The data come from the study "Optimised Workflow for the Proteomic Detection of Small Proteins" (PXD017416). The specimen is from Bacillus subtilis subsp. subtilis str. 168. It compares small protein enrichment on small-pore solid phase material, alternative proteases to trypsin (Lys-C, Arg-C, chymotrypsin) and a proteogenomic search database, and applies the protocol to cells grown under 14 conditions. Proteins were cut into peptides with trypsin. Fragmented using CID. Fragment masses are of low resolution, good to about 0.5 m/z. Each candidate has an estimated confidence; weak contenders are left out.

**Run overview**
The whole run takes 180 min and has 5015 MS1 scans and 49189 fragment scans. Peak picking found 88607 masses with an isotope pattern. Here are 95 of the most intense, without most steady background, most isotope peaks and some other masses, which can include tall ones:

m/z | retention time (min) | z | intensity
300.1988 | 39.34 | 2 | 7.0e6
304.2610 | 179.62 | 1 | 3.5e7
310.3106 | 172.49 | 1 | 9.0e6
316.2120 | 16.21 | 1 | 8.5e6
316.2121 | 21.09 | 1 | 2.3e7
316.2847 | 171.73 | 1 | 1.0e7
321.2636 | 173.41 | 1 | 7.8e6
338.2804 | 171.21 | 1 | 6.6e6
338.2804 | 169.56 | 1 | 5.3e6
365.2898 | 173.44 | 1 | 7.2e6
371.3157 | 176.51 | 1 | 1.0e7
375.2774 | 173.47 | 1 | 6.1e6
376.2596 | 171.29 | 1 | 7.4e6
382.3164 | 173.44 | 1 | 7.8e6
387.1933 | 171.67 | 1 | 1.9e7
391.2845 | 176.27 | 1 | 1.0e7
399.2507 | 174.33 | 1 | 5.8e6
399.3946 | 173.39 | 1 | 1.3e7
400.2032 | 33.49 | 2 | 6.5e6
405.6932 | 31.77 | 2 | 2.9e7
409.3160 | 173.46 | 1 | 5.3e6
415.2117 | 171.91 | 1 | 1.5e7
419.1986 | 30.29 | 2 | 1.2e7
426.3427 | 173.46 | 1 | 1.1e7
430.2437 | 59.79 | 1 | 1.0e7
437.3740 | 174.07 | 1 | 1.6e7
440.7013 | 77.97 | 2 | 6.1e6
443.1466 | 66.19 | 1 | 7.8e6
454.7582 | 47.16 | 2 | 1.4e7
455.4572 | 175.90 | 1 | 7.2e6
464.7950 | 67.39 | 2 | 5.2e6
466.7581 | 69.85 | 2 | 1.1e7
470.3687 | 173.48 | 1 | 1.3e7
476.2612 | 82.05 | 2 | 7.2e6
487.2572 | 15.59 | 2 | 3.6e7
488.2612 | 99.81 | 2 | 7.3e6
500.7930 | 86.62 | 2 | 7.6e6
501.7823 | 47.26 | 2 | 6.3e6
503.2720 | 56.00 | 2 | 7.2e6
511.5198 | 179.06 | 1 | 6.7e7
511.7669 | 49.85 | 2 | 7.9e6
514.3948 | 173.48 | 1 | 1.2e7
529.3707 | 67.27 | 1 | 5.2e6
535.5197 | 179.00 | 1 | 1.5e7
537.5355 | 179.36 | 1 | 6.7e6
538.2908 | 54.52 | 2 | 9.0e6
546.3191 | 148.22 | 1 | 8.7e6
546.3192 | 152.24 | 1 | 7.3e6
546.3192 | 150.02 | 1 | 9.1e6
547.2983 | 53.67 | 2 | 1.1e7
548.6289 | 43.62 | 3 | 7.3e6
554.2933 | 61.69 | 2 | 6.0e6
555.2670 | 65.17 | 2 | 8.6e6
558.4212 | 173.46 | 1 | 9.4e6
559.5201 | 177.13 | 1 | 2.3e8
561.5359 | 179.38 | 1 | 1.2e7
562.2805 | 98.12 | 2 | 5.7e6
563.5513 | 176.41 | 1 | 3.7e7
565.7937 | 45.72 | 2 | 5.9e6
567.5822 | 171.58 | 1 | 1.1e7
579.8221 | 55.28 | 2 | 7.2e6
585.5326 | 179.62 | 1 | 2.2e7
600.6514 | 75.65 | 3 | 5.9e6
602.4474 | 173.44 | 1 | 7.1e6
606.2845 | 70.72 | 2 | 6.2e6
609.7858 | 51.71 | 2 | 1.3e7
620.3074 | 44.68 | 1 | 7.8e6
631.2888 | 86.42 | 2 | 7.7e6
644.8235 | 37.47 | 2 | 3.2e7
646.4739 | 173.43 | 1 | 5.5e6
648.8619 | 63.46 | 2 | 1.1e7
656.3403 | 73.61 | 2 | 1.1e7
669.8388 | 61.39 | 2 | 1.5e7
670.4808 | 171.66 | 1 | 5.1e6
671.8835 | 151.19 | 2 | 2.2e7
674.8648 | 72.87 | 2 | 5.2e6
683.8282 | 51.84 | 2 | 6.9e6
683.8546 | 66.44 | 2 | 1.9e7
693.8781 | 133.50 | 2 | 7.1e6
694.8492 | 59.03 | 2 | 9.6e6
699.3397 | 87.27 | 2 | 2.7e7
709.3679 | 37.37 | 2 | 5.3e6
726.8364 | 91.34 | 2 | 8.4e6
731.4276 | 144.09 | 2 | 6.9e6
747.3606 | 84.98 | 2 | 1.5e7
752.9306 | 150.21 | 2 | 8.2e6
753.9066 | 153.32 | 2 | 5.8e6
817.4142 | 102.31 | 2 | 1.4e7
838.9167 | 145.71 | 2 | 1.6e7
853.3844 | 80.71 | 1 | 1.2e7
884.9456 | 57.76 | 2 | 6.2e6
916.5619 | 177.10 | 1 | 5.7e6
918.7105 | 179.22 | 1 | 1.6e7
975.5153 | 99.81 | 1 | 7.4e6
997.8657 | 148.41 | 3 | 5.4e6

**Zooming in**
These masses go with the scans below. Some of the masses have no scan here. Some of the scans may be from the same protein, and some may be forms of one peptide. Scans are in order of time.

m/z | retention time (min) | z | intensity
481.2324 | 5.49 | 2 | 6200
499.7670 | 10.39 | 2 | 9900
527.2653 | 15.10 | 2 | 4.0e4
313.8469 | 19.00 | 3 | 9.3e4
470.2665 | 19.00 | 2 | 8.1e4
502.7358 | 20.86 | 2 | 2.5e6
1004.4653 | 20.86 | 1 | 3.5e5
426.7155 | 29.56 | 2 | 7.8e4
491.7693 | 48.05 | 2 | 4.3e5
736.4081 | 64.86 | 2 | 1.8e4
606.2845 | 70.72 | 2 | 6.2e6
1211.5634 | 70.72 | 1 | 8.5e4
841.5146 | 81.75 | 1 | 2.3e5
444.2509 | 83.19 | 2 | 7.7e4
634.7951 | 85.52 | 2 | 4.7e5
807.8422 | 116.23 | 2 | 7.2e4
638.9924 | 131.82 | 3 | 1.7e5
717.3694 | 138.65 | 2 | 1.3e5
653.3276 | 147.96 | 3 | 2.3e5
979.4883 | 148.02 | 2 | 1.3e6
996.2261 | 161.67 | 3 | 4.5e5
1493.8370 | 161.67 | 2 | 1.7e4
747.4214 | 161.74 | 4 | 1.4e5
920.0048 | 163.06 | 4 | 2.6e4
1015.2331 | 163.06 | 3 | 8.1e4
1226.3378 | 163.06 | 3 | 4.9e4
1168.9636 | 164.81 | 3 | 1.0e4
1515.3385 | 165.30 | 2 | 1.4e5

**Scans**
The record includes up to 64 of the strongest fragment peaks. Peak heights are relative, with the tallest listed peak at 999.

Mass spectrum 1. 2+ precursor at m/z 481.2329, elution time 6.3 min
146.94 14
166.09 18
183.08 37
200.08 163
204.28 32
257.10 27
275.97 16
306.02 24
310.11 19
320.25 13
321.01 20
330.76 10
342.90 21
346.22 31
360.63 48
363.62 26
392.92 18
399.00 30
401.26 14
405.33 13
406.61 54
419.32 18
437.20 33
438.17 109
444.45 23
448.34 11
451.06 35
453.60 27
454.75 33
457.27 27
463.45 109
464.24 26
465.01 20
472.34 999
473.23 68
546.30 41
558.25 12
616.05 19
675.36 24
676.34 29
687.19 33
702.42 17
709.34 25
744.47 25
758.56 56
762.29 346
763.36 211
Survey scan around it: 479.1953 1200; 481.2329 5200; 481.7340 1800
Peptide matches: {"AQSEAEAAGK": "near certain, 99%"}
Interpreted peaks:
| m/z | ion |
|---|---|
| 472.34 | p-H2O^2 |
| 762.29 | y8 |
| 763.36 | y8 13C |
| 200.08 | b2 |
| 546.30 | y6 |
| 183.08 | b2-NH3 |
| 687.19 | b7 |
| 204.28 | y2 |
| 346.22 | y4 |
| 457.27 | y5-H2O |
| 257.10 | y3-H2O |
| 744.47 | y8-H2O |
| 675.36 | y7 |

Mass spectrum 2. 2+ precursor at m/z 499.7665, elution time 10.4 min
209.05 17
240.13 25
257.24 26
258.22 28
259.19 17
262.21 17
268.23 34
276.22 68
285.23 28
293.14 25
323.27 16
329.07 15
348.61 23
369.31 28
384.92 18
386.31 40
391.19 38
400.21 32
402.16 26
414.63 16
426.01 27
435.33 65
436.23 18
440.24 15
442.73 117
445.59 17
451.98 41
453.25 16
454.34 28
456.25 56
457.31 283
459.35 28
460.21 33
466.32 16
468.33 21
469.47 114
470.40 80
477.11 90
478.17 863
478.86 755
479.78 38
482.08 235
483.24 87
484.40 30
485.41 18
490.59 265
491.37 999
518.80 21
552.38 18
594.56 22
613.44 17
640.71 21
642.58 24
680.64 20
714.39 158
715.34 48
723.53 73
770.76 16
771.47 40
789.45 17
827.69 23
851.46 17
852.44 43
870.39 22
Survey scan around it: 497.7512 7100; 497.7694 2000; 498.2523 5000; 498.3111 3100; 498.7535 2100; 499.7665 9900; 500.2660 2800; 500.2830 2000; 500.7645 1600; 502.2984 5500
Peptide matches: {"K(carb)LTAHEEK": "toss-up, 45%", "(carb)-KLTAHEEK": "long shot, 35%"}
Same sequence; the site is what is uncertain.
Interpreted peaks, taking the likeliest candidate:
| m/z | ion |
|---|---|
| 457.31 | b4 |
| 490.59 | p-H2O^2 |
| 714.39 | y6 |
| 723.53 | b6 |
| 276.22 | y2 |
| 715.34 | y6 13C |
| 852.44 | b7 |
| 386.31 | b3 |
| 268.23 | b2-NH3 |
| 369.31 | b3-NH3 |
| 285.23 | b2 |
| 258.22 | y2-H2O |
| 257.24 | a2 |

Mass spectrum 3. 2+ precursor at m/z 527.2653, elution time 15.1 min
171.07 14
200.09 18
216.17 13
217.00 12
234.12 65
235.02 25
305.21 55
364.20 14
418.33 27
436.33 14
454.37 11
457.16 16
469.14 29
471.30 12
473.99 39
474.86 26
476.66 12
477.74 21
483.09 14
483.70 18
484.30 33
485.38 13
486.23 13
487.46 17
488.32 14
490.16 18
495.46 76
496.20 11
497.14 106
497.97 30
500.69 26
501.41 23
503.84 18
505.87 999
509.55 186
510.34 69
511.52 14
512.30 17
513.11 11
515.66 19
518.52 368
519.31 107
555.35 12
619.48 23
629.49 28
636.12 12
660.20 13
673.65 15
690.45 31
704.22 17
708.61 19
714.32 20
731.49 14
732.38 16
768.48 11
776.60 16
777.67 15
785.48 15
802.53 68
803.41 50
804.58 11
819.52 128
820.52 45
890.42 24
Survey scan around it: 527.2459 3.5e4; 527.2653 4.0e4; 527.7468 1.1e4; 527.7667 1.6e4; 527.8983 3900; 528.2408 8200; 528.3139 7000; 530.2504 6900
Peptide matches: {"SM(ox)EK(carb)TIASK": "very likely, 90%"}
Interpreted peaks:
| m/z | ion |
|---|---|
| 518.52 | p-H2O^2 |
| 819.52 | y7 |
| 519.31 | y5 |
| 234.12 | y2 |
| 305.21 | y3 |
| 690.45 | y6 |
| 418.33 | y4 |
| 890.42 | b8-NH3 |
| 501.41 | y5-H2O |

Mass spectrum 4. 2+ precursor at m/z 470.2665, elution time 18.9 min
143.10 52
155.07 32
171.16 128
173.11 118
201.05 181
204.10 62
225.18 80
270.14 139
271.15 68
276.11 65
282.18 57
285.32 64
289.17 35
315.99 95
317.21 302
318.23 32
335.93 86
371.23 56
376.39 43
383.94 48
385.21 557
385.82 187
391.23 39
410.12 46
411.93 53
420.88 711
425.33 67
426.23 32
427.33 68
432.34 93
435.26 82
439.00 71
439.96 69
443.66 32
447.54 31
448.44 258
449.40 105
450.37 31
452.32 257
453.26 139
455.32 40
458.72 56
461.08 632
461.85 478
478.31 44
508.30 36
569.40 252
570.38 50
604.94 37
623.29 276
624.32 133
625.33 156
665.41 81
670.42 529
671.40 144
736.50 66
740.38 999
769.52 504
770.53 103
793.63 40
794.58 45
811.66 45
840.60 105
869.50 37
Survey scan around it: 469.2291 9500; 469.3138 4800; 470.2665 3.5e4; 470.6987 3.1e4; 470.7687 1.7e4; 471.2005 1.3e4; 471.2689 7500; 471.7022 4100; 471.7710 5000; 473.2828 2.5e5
Peptide matches: {"VAVTHDLGK": "near certain, 99%"}
Interpreted peaks:
| m/z | ion |
|---|---|
| 420.88 | y8^2 |
| 461.08 | p-H2O^2 |
| 385.21 | y7^2 |
| 670.42 | y6 |
| 769.52 | y7 |
| 317.21 | y3 |
| 623.29 | b6 |
| 569.40 | y5 |
| 671.40 | y6 13C |
| 270.14 | b3 |
| 624.32 | b6 13C |
| 171.16 | b2 |
| 840.60 | y8 |
| 770.53 | y7 13C |
| 432.34 | y4 |
| 335.93 | y6^2 |
| 736.50 | b7 |
| 285.32 | y5^2 |
| 204.10 | y2 |
| 371.23 | b4 |
| 143.10 | a2 |
| 570.38 | y5 13C |
| 793.63 | b8 |
| 508.30 | b5 |

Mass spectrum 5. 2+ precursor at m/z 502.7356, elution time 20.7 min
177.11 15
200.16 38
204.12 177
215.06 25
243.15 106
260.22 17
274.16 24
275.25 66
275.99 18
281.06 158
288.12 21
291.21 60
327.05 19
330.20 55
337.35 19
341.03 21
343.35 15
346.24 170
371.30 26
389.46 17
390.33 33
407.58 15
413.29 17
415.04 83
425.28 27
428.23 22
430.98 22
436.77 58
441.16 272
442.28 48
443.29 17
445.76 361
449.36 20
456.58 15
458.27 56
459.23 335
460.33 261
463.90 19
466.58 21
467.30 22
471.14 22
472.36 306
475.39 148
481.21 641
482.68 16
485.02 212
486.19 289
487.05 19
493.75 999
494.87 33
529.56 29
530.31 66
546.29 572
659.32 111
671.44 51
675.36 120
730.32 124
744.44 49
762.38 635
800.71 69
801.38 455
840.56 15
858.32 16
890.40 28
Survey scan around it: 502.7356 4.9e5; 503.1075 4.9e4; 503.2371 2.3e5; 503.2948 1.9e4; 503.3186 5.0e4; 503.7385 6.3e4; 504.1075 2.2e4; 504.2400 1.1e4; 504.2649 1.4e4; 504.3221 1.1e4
Relative to scan 1, the neutral mass is about 43.01 Da heavier. Shared peaks include that scan's y2, y4, y6, y7 and y8. Moved by the same mass: scan 1's b2 to 243.15, b7 to 730.32.
Peptide matches: {"(carb)-AQSEAEAAGK": "very likely, 90%"}
Interpreted peaks:
| m/z | ion |
|---|---|
| 493.75 | p-H2O^2 |
| 762.38 | y8 |
| 546.29 | y6 |
| 801.38 | b8 |
| 445.76 | y9^2 |
| 459.23 | b4 |
| 441.16 | b4-H2O |
| 204.12 | y2 |
| 346.24 | y4 |
| 475.39 | y5 |
| 730.32 | b7 |
| 675.36 | y7 |
| 659.32 | b6 |
| 243.15 | b2 |
| 530.31 | b5 |
| 275.25 | y3 |
| 458.27 | y5-NH3 |
| 330.20 | b3 |
| 744.44 | y8-H2O |
| 890.40 | y9 |
| 215.06 | a2 |

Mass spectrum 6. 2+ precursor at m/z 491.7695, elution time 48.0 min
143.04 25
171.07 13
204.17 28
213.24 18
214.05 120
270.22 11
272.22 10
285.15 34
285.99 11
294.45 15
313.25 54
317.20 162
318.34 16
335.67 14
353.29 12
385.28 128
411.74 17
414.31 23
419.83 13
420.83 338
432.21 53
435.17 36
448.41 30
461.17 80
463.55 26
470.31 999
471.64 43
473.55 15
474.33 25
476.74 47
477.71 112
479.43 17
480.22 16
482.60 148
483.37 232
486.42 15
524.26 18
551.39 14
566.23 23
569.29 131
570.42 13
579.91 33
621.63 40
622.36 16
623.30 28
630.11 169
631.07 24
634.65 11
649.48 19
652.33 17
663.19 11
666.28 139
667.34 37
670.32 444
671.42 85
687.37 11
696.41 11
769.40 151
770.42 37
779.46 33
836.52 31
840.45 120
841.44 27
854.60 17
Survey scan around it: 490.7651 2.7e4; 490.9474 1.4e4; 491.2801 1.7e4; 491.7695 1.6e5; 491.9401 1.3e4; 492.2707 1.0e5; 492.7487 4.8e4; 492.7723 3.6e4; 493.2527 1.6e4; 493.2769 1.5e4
Relative to scan 4, the neutral mass is about 43.01 Da heavier. The peaks in common include that scan's y3, y4, y5, y6, y7, y7^2, y8 and y8^2. Shifted by that mass: scan 4's b2 to 214.05, b3 to 313.25, b6 to 666.28, b7 to 779.46, b8 to 836.52.
Peptide matches: {"(carb)-VAVTHDLGK": "very likely, 85%"}
Interpreted peaks:
| m/z | ion |
|---|---|
| 670.32 | y6 |
| 420.83 | y8^2 |
| 317.20 | y3 |
| 769.40 | y7 |
| 482.60 | p-H2O^2 |
| 666.28 | b6 |
| 569.29 | y5 |
| 385.28 | y7^2 |
| 214.05 | b2 |
| 840.45 | y8 |
| 671.42 | y6 13C |
| 313.25 | b3 |
| 432.21 | y4 |
| 770.42 | y7 13C |
| 667.34 | b6 13C |
| 779.46 | b7 |
| 836.52 | b8 |
| 204.17 | y2 |
| 841.44 | y8 13C |
| 143.04 | b1 |
| 570.42 | y5 13C |

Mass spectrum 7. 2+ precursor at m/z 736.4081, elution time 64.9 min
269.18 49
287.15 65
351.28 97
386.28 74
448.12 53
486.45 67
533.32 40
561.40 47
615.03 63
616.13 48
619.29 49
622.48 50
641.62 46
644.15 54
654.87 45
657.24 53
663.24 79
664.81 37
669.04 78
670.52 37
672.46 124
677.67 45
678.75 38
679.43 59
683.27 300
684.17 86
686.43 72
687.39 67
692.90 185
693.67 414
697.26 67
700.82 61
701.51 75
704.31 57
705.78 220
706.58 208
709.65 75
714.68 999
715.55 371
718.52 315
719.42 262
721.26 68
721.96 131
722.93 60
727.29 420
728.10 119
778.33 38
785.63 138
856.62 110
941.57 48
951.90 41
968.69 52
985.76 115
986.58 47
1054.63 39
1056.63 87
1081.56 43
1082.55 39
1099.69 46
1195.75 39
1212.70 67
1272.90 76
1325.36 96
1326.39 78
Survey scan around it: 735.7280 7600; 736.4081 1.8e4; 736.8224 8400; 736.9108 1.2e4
Relative to scan 1, the neutral mass is about 510.35 Da heavier. Moved by the same mass: that scan's y2 to 714.68 (y6 here), y4 to 856.62 (y8 here), y6 to 1056.63 (y10 here), y8 to 1272.90 (y12 here).
Peptide matches: {"AQSEAEAAGK(carb)IIIK": "very likely, 90%"}
Interpreted peaks:
| m/z | ion |
|---|---|
| 714.68 | y6 |
| 727.29 | p-H2O^2 |
| 715.55 | y6 13C |
| 785.63 | y7 |
| 985.76 | y9 |
| 856.62 | y8 |
| 1056.63 | y10 |
| 1272.90 | y12 |
| 486.45 | y4 |
| 1212.70 | b12 |
| 287.15 | b3 |
| 269.18 | b3-H2O |
| 1099.69 | b11 |
| 1081.56 | b11-H2O |
| 1195.75 | b12-NH3 |

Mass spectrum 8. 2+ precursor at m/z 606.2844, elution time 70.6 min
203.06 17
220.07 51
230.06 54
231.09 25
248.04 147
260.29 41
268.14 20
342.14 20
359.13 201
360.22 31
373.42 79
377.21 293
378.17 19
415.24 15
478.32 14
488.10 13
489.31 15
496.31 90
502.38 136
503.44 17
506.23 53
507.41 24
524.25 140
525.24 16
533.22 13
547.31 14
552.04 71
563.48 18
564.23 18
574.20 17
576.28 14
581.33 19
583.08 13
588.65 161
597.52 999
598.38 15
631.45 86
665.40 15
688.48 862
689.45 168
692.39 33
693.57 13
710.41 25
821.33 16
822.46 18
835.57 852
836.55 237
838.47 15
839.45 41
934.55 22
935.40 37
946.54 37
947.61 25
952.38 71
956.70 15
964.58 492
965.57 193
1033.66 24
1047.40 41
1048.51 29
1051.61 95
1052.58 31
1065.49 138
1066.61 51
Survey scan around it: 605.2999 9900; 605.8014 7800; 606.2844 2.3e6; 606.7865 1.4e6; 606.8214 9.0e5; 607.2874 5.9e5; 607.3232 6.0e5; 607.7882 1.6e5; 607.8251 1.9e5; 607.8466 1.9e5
Peptide matches: {"C(cam)SEFGEELIK": "near certain, 99%"}
Interpreted peaks:
| m/z | ion |
|---|---|
| 597.52 | p-H2O^2 |
| 688.48 | y6 |
| 835.57 | y7 |
| 964.58 | y8 |
| 377.21 | b3 |
| 836.55 | y7 13C |
| 359.13 | b3-H2O |
| 965.57 | y8 13C |
| 689.45 | y6 13C |
| 248.04 | b2 |
| 524.25 | b4 |
| 1065.49 | b9 |
| 502.38 | y4 |
| 1051.61 | y9 |
| 496.31 | a4 |
| 631.45 | y5 |
| 373.42 | y3 |
| 952.38 | b8 |
| 230.06 | b2-H2O |
| 506.23 | b4-H2O |
| 220.07 | a2 |
| 1066.61 | b9 13C |
| 839.45 | b7 |
| 260.29 | y2 |
| 946.54 | y8-H2O |
| 935.40 | b8-NH3 |
| 692.39 | b6-H2O |
| 1052.58 | y9 13C |
| 360.22 | b3-H2O 13C |
| 710.41 | b6 |
| 1033.66 | y9-H2O |
| 507.41 | b4-H2O 13C |
| 934.55 | b8-H2O |
| 378.17 | b3 13C |
| 503.44 | y4 13C |
| 525.24 | b4 13C |
| 693.57 | b6-H2O 13C |

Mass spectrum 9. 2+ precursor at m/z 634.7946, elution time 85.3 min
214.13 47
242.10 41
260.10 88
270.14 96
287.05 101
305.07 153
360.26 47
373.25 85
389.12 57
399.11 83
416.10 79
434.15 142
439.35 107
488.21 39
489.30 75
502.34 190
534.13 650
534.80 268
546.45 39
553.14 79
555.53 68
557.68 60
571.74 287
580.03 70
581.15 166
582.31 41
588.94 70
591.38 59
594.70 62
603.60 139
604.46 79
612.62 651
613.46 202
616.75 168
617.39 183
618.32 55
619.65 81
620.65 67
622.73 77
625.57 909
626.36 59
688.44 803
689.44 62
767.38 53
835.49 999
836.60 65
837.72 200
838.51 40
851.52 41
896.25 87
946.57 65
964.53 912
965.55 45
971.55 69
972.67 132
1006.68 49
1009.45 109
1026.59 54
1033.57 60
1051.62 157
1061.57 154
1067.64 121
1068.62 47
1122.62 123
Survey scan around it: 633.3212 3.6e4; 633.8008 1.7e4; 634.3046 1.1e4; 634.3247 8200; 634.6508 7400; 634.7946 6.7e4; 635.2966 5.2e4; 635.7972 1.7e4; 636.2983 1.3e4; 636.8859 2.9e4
Against scan 8, the neutral mass is about 57.02 Da heavier. Shared peaks include scan 8's y2, y3, y4, y6, y7, y8 and y9. Moved by the same mass: that scan's b2 to 305.07, b3 to 434.15, b4 to 581.15, b6 to 767.38, b7 to 896.25.
Peptide matches: {"(cam)-C(cam)SEFGEELIK": "very likely, 90%"}
Interpreted peaks:
| m/z | ion |
|---|---|
| 835.49 | y7 |
| 964.53 | y8 |
| 625.57 | p-H2O^2 |
| 688.44 | y6 |
| 502.34 | y4 |
| 581.15 | b4 |
| 1051.62 | y9 |
| 305.07 | b2 |
| 434.15 | b3 |
| 1122.62 | b9 |
| 1009.45 | b8 |
| 287.05 | b2-H2O |
| 260.10 | y2 |
| 896.25 | b7 |
| 373.25 | y3 |
| 416.10 | b3-H2O |
| 553.14 | a4 |
| 836.60 | y7 13C |
| 946.57 | y8-H2O |
| 689.44 | y6 13C |
| 1033.57 | y9-H2O |
| 767.38 | b6 |
| 965.55 | y8 13C |
| 582.31 | b4 13C |

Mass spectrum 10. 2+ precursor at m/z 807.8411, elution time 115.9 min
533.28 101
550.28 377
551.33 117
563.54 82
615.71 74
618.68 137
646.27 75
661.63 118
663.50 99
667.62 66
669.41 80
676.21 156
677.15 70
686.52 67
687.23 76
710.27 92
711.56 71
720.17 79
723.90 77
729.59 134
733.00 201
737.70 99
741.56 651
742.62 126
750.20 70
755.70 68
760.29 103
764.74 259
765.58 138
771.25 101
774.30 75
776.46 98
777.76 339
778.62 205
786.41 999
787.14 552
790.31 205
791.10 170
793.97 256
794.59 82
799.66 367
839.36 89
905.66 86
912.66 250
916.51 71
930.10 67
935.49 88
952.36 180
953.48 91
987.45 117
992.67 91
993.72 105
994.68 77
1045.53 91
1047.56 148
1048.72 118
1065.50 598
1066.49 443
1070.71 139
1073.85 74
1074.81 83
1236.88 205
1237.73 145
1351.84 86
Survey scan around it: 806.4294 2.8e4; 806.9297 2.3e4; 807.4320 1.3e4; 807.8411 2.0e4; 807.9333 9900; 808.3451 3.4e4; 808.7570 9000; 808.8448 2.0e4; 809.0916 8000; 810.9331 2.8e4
Against scan 8, the neutral mass is about 403.11 Da heavier. Recurring here: that scan's b6, b7, b8 and b9. Shifted by that mass: that scan's y2 to 663.50 (y5 here), y3 to 776.46 (y6 here), y4 to 905.66 (y7 here).
Peptide matches: {"C(cam)SEFGEELIK(carb)NMD": "very likely, 90%"}
Interpreted peaks:
| m/z | ion |
|---|---|
| 741.56 | b12^2 |
| 1065.50 | b9 |
| 1066.49 | b9 13C |
| 550.28 | y4 |
| 952.36 | b8 |
| 1047.56 | b9-H2O |
| 1048.72 | b9-H2O 13C |
| 551.33 | y4 13C |
| 533.28 | y4-NH3 |
| 663.50 | y5 |
| 776.46 | y6 |
| 710.27 | b6 |
| 953.48 | b8 13C |
| 839.36 | b7 |
| 905.66 | y7 |
| 646.27 | y5-NH3 |

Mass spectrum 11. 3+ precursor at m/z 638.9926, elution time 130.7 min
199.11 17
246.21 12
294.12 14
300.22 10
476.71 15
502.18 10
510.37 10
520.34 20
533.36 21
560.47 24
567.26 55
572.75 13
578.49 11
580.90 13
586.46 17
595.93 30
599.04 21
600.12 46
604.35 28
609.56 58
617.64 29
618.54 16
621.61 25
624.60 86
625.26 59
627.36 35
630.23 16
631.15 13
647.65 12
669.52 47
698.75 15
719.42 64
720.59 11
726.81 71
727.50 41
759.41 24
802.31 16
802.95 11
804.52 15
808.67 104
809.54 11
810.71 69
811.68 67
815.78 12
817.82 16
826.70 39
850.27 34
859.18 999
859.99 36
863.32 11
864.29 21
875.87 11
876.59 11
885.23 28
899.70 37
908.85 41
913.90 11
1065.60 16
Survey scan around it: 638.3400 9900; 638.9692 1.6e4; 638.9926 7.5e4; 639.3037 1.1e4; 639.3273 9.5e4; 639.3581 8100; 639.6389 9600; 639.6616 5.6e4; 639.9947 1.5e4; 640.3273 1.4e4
Peptide matches: {"VVTYDFARLMDGATEVK": "near certain, 99%"}
Interpreted peaks:
| m/z | ion |
|---|---|
| 859.18 | y15^2 |
| 808.67 | y14^2 |
| 726.81 | y13^2 |
| 719.42 | y7 |
| 669.52 | y12^2 |
| 595.93 | y11^2 |
| 885.23 | b16^2 |
| 604.35 | y6 |
| 599.04 | b10^2 |
| 720.59 | y7 13C |

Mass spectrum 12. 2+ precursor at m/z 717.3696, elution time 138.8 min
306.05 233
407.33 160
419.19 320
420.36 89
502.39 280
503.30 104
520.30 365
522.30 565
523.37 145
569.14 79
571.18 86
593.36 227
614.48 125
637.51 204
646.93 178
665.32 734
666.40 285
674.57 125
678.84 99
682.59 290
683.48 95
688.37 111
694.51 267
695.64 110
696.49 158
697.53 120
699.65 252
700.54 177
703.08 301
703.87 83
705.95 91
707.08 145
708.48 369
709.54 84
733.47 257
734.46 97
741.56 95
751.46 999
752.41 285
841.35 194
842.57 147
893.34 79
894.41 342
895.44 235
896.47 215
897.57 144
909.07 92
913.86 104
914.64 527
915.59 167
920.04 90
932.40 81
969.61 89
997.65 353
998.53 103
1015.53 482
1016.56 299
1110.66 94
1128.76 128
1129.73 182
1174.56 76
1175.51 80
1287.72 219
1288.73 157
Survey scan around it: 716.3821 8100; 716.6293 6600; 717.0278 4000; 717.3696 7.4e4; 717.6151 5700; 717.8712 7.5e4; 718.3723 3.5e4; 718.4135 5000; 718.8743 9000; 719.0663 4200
Peptide matches: {"(carb)-VYITYGTADFLK": "very likely, 85%"}
Interpreted peaks:
| m/z | ion |
|---|---|
| 751.46 | y7 |
| 665.32 | b5-H2O |
| 522.30 | y4 |
| 914.64 | y8 |
| 1015.53 | y9 |
| 708.48 | p-H2O^2 |
| 520.30 | b4 |
| 894.41 | b8-H2O |
| 419.19 | b3 |
| 1016.56 | y9 13C |
| 666.40 | b5-H2O 13C |
| 752.41 | y7 13C |
| 694.51 | y6 |
| 895.44 | b8-H2O 13C |
| 306.05 | b2 |
| 593.36 | y5 |
| 1287.72 | b11 |
| 841.35 | b7 |
| 915.59 | y8 13C |
| 407.33 | y3 |
| 1288.73 | b11 13C |
| 523.37 | y4 13C |
| 1128.76 | y10 |
| 695.64 | y6 13C |
| 1110.66 | y10-H2O |
| 420.36 | b3 13C |
| 1174.56 | b10 |

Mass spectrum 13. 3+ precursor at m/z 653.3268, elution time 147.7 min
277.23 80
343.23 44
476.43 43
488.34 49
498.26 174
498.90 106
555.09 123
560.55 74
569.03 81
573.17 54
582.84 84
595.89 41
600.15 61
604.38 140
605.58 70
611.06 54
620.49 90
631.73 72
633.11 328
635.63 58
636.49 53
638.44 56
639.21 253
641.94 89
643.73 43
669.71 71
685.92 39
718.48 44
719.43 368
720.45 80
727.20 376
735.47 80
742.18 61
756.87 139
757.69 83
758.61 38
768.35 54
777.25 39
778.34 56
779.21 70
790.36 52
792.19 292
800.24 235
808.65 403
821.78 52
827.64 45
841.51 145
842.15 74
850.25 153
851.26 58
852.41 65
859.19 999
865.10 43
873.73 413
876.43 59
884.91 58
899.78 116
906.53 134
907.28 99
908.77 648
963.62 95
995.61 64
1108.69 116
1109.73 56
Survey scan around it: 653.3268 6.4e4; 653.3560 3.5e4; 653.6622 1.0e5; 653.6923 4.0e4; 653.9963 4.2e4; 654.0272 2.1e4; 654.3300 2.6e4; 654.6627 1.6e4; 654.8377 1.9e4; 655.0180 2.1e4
Relative to scan 11, this peptide measures about 43.00 Da heavier. The peaks in common include that scan's y6, y7, y11^2, y13^2, y14^2 and y15^2. Shifted by that mass, divided by the ion's charge: that scan's b10^2 to 620.49, b16^2 to 906.53.
Peptide matches: {"(carb)-VVTYDFARLMDGATEVK": "very likely, 85%"}
Interpreted peaks:
| m/z | ion |
|---|---|
| 859.19 | y15^2 |
| 908.77 | y16^2 |
| 808.65 | y14^2 |
| 727.20 | y13^2 |
| 719.43 | y7 |
| 498.26 | b8^2 |
| 850.25 | y15-H2O^2 or y8 |
| 604.38 | y6 |
| 906.53 | b16^2 |
| 555.09 | b9^2 |
| 1108.69 | b9 |
| 963.62 | y9 |
| 620.49 | b10^2 |
| 720.45 | y7 13C |
| 560.55 | y10^2 |
| 995.61 | b8 |
| 742.18 | b13^2 |
| 1109.73 | b9 13C |
| 768.35 | b6 |
| 488.34 | b4-H2O |
| 343.23 | b3 |
| 476.43 | y4 |
| 595.89 | y11^2 |

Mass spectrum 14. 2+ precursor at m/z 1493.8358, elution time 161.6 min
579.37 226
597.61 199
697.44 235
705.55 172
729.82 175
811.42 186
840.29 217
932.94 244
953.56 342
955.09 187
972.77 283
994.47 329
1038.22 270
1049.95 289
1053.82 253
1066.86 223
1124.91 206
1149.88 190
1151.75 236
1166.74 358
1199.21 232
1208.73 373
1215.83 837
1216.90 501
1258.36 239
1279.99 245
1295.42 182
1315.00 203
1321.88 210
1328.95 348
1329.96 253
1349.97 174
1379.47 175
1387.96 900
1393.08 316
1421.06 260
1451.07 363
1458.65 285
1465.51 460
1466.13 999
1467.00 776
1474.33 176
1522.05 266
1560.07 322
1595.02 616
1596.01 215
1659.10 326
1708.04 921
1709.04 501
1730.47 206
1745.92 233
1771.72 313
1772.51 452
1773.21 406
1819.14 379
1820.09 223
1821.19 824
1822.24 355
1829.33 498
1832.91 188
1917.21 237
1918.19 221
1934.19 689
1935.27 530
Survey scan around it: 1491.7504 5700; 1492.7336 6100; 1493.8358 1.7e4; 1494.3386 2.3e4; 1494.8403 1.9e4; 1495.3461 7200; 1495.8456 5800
Peptide matches: {"VNPSSVILSGVLLLEHLGWNEAADLVIK": "near certain, 99%"}
Interpreted peaks:
| m/z | ion |
|---|---|
| 1466.13 | y13 |
| 1708.04 | y15 |
| 1215.83 | y11 |
| 1821.19 | y16 |
| 1467.00 | y13 13C |
| 1934.19 | y17 |
| 1595.02 | y14 |
| 1935.27 | y17 13C |
| 1216.90 | y11 13C |
| 1709.04 | y15 13C |
| 1829.33 | b18 |
| 1166.74 | b12 |
| 1822.24 | y16 13C |
| 1328.95 | y12 |
| 1659.10 | b16 |
| 1393.08 | b14 |
| 972.77 | y9 |
| 1522.05 | b15 |
| 1421.06 | b27^2 |
| 1329.96 | y12 13C |
| 1053.82 | b11 |
| 1279.99 | b13 |
| 1258.36 | b24^2 |
| 1917.21 | y17-NH3 |
| 697.44 | b7 |
| 1918.19 | y17-NH3 13C |
| 1596.01 | y14 13C |
| 1315.00 | b25^2 |
| 1149.88 | b12-NH3 |
| 1295.42 | y24^2 |
| 729.82 | y7 |

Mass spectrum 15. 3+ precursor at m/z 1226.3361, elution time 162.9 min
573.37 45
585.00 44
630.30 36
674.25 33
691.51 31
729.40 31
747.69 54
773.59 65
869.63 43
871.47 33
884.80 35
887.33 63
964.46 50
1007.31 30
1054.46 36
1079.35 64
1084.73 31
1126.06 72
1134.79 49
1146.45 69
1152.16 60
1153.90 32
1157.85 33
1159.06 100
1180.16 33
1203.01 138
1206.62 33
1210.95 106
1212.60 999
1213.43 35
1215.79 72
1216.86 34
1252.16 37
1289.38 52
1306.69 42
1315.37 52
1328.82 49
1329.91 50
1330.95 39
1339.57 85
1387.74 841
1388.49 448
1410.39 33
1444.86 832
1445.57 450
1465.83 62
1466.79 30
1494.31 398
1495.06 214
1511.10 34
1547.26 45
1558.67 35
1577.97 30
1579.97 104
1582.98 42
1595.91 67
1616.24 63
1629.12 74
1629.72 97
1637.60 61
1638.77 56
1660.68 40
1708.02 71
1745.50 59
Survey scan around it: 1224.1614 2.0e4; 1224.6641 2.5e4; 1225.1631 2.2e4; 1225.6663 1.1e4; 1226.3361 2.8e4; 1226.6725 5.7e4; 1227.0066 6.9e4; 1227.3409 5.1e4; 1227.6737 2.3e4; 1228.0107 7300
Peptide matches: {"(carb)-YAGLDKVNPSSVILSGVLLLEHLGWNEAADLVIK": "toss-up, 40%"}
Interpreted peaks:
| m/z | ion |
|---|---|
| 1387.74 | b13 or y26^2 |
| 1494.31 | y28^2 |
| 1159.06 | y10 |
| 1215.79 | y11 |
| 1708.02 | y15 |
| 1328.82 | y12 |
| 1216.86 | y11 13C |
| 1410.39 | b26^2 |
| 691.51 | b6 |
| 1577.97 | y14-NH3 |

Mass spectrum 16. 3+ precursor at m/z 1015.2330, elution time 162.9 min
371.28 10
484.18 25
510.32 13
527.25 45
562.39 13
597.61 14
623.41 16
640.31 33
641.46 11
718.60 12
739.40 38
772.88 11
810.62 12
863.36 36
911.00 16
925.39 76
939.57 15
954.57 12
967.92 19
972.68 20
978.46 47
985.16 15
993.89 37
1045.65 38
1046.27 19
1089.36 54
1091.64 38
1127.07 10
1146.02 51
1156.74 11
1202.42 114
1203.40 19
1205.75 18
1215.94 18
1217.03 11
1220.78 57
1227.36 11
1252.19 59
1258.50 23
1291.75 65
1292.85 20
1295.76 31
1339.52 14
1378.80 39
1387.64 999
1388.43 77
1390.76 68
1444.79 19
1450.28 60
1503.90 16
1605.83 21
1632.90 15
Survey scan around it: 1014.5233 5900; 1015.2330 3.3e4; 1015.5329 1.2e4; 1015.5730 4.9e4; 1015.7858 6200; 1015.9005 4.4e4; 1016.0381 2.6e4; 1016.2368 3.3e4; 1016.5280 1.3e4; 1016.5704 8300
Peptide matches: {"(cam)-VNPSSVILSGVLLLEHLGWNEAADLVIK": "long shot, 35%"}
Interpreted peaks:
| m/z | ion |
|---|---|
| 1387.64 | y26^2 |
| 1202.42 | y22^2 |
| 925.39 | y26^3 |
| 1252.19 | y23^2 |
| 1089.36 | y20^2 |
| 1146.02 | y21^2 |
| 1045.65 | y19^2 |
| 640.31 | y6-H2O |
| 972.68 | y9 |

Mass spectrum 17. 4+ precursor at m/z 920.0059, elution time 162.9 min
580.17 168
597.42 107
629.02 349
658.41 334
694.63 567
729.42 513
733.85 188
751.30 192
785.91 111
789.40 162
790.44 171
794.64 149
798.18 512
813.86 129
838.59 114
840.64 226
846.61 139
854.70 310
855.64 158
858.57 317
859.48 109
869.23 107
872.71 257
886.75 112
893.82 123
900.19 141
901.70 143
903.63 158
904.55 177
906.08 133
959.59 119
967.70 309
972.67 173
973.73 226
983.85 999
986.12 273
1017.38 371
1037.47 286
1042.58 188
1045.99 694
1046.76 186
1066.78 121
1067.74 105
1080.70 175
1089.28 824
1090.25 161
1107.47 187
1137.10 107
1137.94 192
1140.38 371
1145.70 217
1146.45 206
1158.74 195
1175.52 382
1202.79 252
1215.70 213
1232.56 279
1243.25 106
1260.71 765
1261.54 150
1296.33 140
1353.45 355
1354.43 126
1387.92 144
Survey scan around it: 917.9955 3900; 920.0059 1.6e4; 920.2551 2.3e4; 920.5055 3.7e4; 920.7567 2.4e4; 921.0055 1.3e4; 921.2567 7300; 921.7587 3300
Compared with scan 14, this peptide measures about 690.34 Da heavier. The peaks in common include that scan's y7, y9 and y11.
Peptide matches: {"(carb)-YAGLDKVNPSSVILSGVLLLEHLGWNEAADLVIK": "likely, 75%", "YAGLDK(carb)VNPSSVILSGVLLLEHLGWNEAADLVIK": "long shot, 10%"}
Same sequence; the site is what is uncertain.
Interpreted peaks, taking the likeliest candidate:
| m/z | ion |
|---|---|
| 983.85 | b27^3 |
| 1089.28 | y20^2 |
| 1045.99 | y19^2 |
| 694.63 | b13^2 |
| 729.42 | y7 |
| 798.18 | y14^2 |
| 1175.52 | b11 |
| 1017.38 | y18^2 |
| 1353.45 | b25^2 |
| 658.41 | y6 |
| 858.57 | y8 |
| 854.70 | y15^2 |
| 967.70 | y17^2 |
| 872.71 | b17^2 |
| 1145.70 | y21^2 |
| 1215.70 | y11 |
| 1158.74 | y10 |
| 1042.58 | b20^2 |
| 904.55 | b8 |
| 972.67 | y9 |
| 790.44 | b7 |
| 794.64 | b15^2 |
| 859.48 | y8 13C |

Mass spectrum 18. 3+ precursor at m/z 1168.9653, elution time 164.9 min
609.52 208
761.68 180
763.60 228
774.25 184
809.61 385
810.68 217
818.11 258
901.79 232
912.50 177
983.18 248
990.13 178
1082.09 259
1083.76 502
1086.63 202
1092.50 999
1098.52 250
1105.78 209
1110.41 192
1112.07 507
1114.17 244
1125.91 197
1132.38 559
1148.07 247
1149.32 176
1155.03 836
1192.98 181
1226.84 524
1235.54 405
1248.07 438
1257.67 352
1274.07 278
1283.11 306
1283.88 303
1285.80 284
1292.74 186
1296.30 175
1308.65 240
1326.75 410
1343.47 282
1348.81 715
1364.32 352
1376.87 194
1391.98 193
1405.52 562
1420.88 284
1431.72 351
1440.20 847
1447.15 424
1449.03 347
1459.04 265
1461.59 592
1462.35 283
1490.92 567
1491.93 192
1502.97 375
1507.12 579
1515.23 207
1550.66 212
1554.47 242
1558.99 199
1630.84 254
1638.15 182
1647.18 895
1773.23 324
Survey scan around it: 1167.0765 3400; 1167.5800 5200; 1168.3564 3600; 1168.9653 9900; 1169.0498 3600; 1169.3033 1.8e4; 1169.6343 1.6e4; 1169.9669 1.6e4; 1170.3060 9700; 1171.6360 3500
Peptide matches: {"(carb)-VNPSSVILSGVLLLEHLGWNEAADLVIKSMEK": "long shot, 25%", "VNPSSVILSGVLLLEHLGWNEAADLVIK(carb)SMEK": "long shot, 10%"}
Same sequence; the site is what is uncertain.
Interpreted peaks, taking the likeliest candidate:
| m/z | ion |
|---|---|
| 1092.50 | y19^2 |
| 1440.20 | y26^2 |
| 1083.76 | y30^3 |
| 1326.75 | y24^2 |
| 1283.11 | y23^2 |
| 1086.63 | b20^2 |
| 1376.87 | b26-H2O^2 |
| 912.50 | a9 |

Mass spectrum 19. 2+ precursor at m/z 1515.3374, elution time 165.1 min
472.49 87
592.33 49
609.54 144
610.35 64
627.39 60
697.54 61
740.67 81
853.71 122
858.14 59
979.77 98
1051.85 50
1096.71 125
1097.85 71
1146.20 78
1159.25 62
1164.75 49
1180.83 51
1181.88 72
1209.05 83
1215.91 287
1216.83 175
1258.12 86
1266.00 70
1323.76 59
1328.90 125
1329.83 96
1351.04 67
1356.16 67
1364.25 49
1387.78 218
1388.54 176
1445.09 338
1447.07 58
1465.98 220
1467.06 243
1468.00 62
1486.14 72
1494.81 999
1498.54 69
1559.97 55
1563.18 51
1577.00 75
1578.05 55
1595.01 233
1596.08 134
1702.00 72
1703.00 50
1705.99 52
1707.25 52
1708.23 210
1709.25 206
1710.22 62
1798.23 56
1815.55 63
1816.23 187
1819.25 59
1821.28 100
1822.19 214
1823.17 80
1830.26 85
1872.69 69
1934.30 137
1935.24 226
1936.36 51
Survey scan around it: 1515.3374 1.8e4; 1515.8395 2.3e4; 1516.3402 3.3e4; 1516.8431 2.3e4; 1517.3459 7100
Peptide matches: {"(carb)-VNPSSVILSGVLLLEHLGWNEAADLVIK": "toss-up, 40%"}
Interpreted peaks:
| m/z | ion |
|---|---|
| 1215.91 | y11 |
| 1467.06 | y13 13C |
| 1595.01 | y14 |
| 1465.98 | y13 |
| 1387.78 | y26^2 |
| 1708.23 | y15 |
| 1709.25 | y15 13C |
| 1216.83 | y11 13C |
| 609.54 | b6-H2O |
| 1934.30 | y17 |
| 1596.08 | y14 13C |
| 1328.90 | y12 |
| 1096.71 | b11 |
| 853.71 | b8 |
| 1821.28 | y16 |
| 979.77 | b10-H2O |
| 1329.83 | y12 13C |
| 472.49 | y4 |
| 740.67 | b7 |
| 1577.00 | y14-H2O |
| 1702.00 | b16 |
| 1181.88 | a12 |
| 1097.85 | b11 13C |
| 627.39 | b6 |
| 1798.23 | b17-NH3 |
| 1703.00 | b16 13C |

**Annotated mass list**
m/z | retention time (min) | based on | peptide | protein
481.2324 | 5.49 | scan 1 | AQSEAEAAGK | icd
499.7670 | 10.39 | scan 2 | K(carb)LTAHEEK (only a guess) | yhfQ, if the peptide is right
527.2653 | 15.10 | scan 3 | SM(ox)EK(carb)TIASK | icd
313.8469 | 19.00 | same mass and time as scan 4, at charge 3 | VAVTHDLGK | yhfQ
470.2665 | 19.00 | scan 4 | VAVTHDLGK | yhfQ
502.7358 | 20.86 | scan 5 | (carb)-AQSEAEAAGK | icd
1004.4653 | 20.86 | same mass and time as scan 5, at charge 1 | (carb)-AQSEAEAAGK | icd
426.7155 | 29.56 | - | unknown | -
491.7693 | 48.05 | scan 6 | (carb)-VAVTHDLGK | yhfQ
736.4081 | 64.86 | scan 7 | AQSEAEAAGK(carb)IIIK | icd
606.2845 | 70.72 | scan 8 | C(cam)SEFGEELIK | icd
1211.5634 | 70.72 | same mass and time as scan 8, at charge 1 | C(cam)SEFGEELIK | icd
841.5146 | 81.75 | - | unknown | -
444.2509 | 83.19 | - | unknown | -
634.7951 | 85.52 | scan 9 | (cam)-C(cam)SEFGEELIK | icd
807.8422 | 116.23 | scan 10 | C(cam)SEFGEELIK(carb)NMD | icd
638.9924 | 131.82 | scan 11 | VVTYDFARLMDGATEVK | icd
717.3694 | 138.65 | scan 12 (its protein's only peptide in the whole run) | (carb)-VYITYGTADFLK | hmoB (rests on one peptide)
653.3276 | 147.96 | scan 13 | (carb)-VVTYDFARLMDGATEVK | icd
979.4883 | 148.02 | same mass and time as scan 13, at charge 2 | (carb)-VVTYDFARLMDGATEVK | icd
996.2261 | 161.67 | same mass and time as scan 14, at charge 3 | VNPSSVILSGVLLLEHLGWNEAADLVIK | icd
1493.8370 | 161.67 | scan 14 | VNPSSVILSGVLLLEHLGWNEAADLVIK | icd
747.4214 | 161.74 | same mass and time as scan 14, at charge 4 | VNPSSVILSGVLLLEHLGWNEAADLVIK | icd
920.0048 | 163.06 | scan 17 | (carb)-YAGLDKVNPSSVILSGVLLLEHLGWNEAADLVIK (site uncertain) | icd
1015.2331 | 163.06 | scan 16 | (cam)-VNPSSVILSGVLLLEHLGWNEAADLVIK (only a guess) | icd, if the peptide is right
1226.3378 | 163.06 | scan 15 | (carb)-YAGLDKVNPSSVILSGVLLLEHLGWNEAADLVIK (only a guess) | icd, if the peptide is right
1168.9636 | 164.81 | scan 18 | (carb)-VNPSSVILSGVLLLEHLGWNEAADLVIKSMEK (only a guess) | icd, if the peptide is right
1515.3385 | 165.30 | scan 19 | (carb)-VNPSSVILSGVLLLEHLGWNEAADLVIK (only a guess) | icd, if the peptide is right

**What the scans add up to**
- Scans 1, 3, 5, 7, 8, 9, 10, 11, 13, 14 and 17: 8 peptides of Isocitrate dehydrogenase [NADP] (icd, P39126). These scans cover residues 269-282 and 351-423 of its 423 residues. Scans 15, 16, 18 and 19 may belong here too.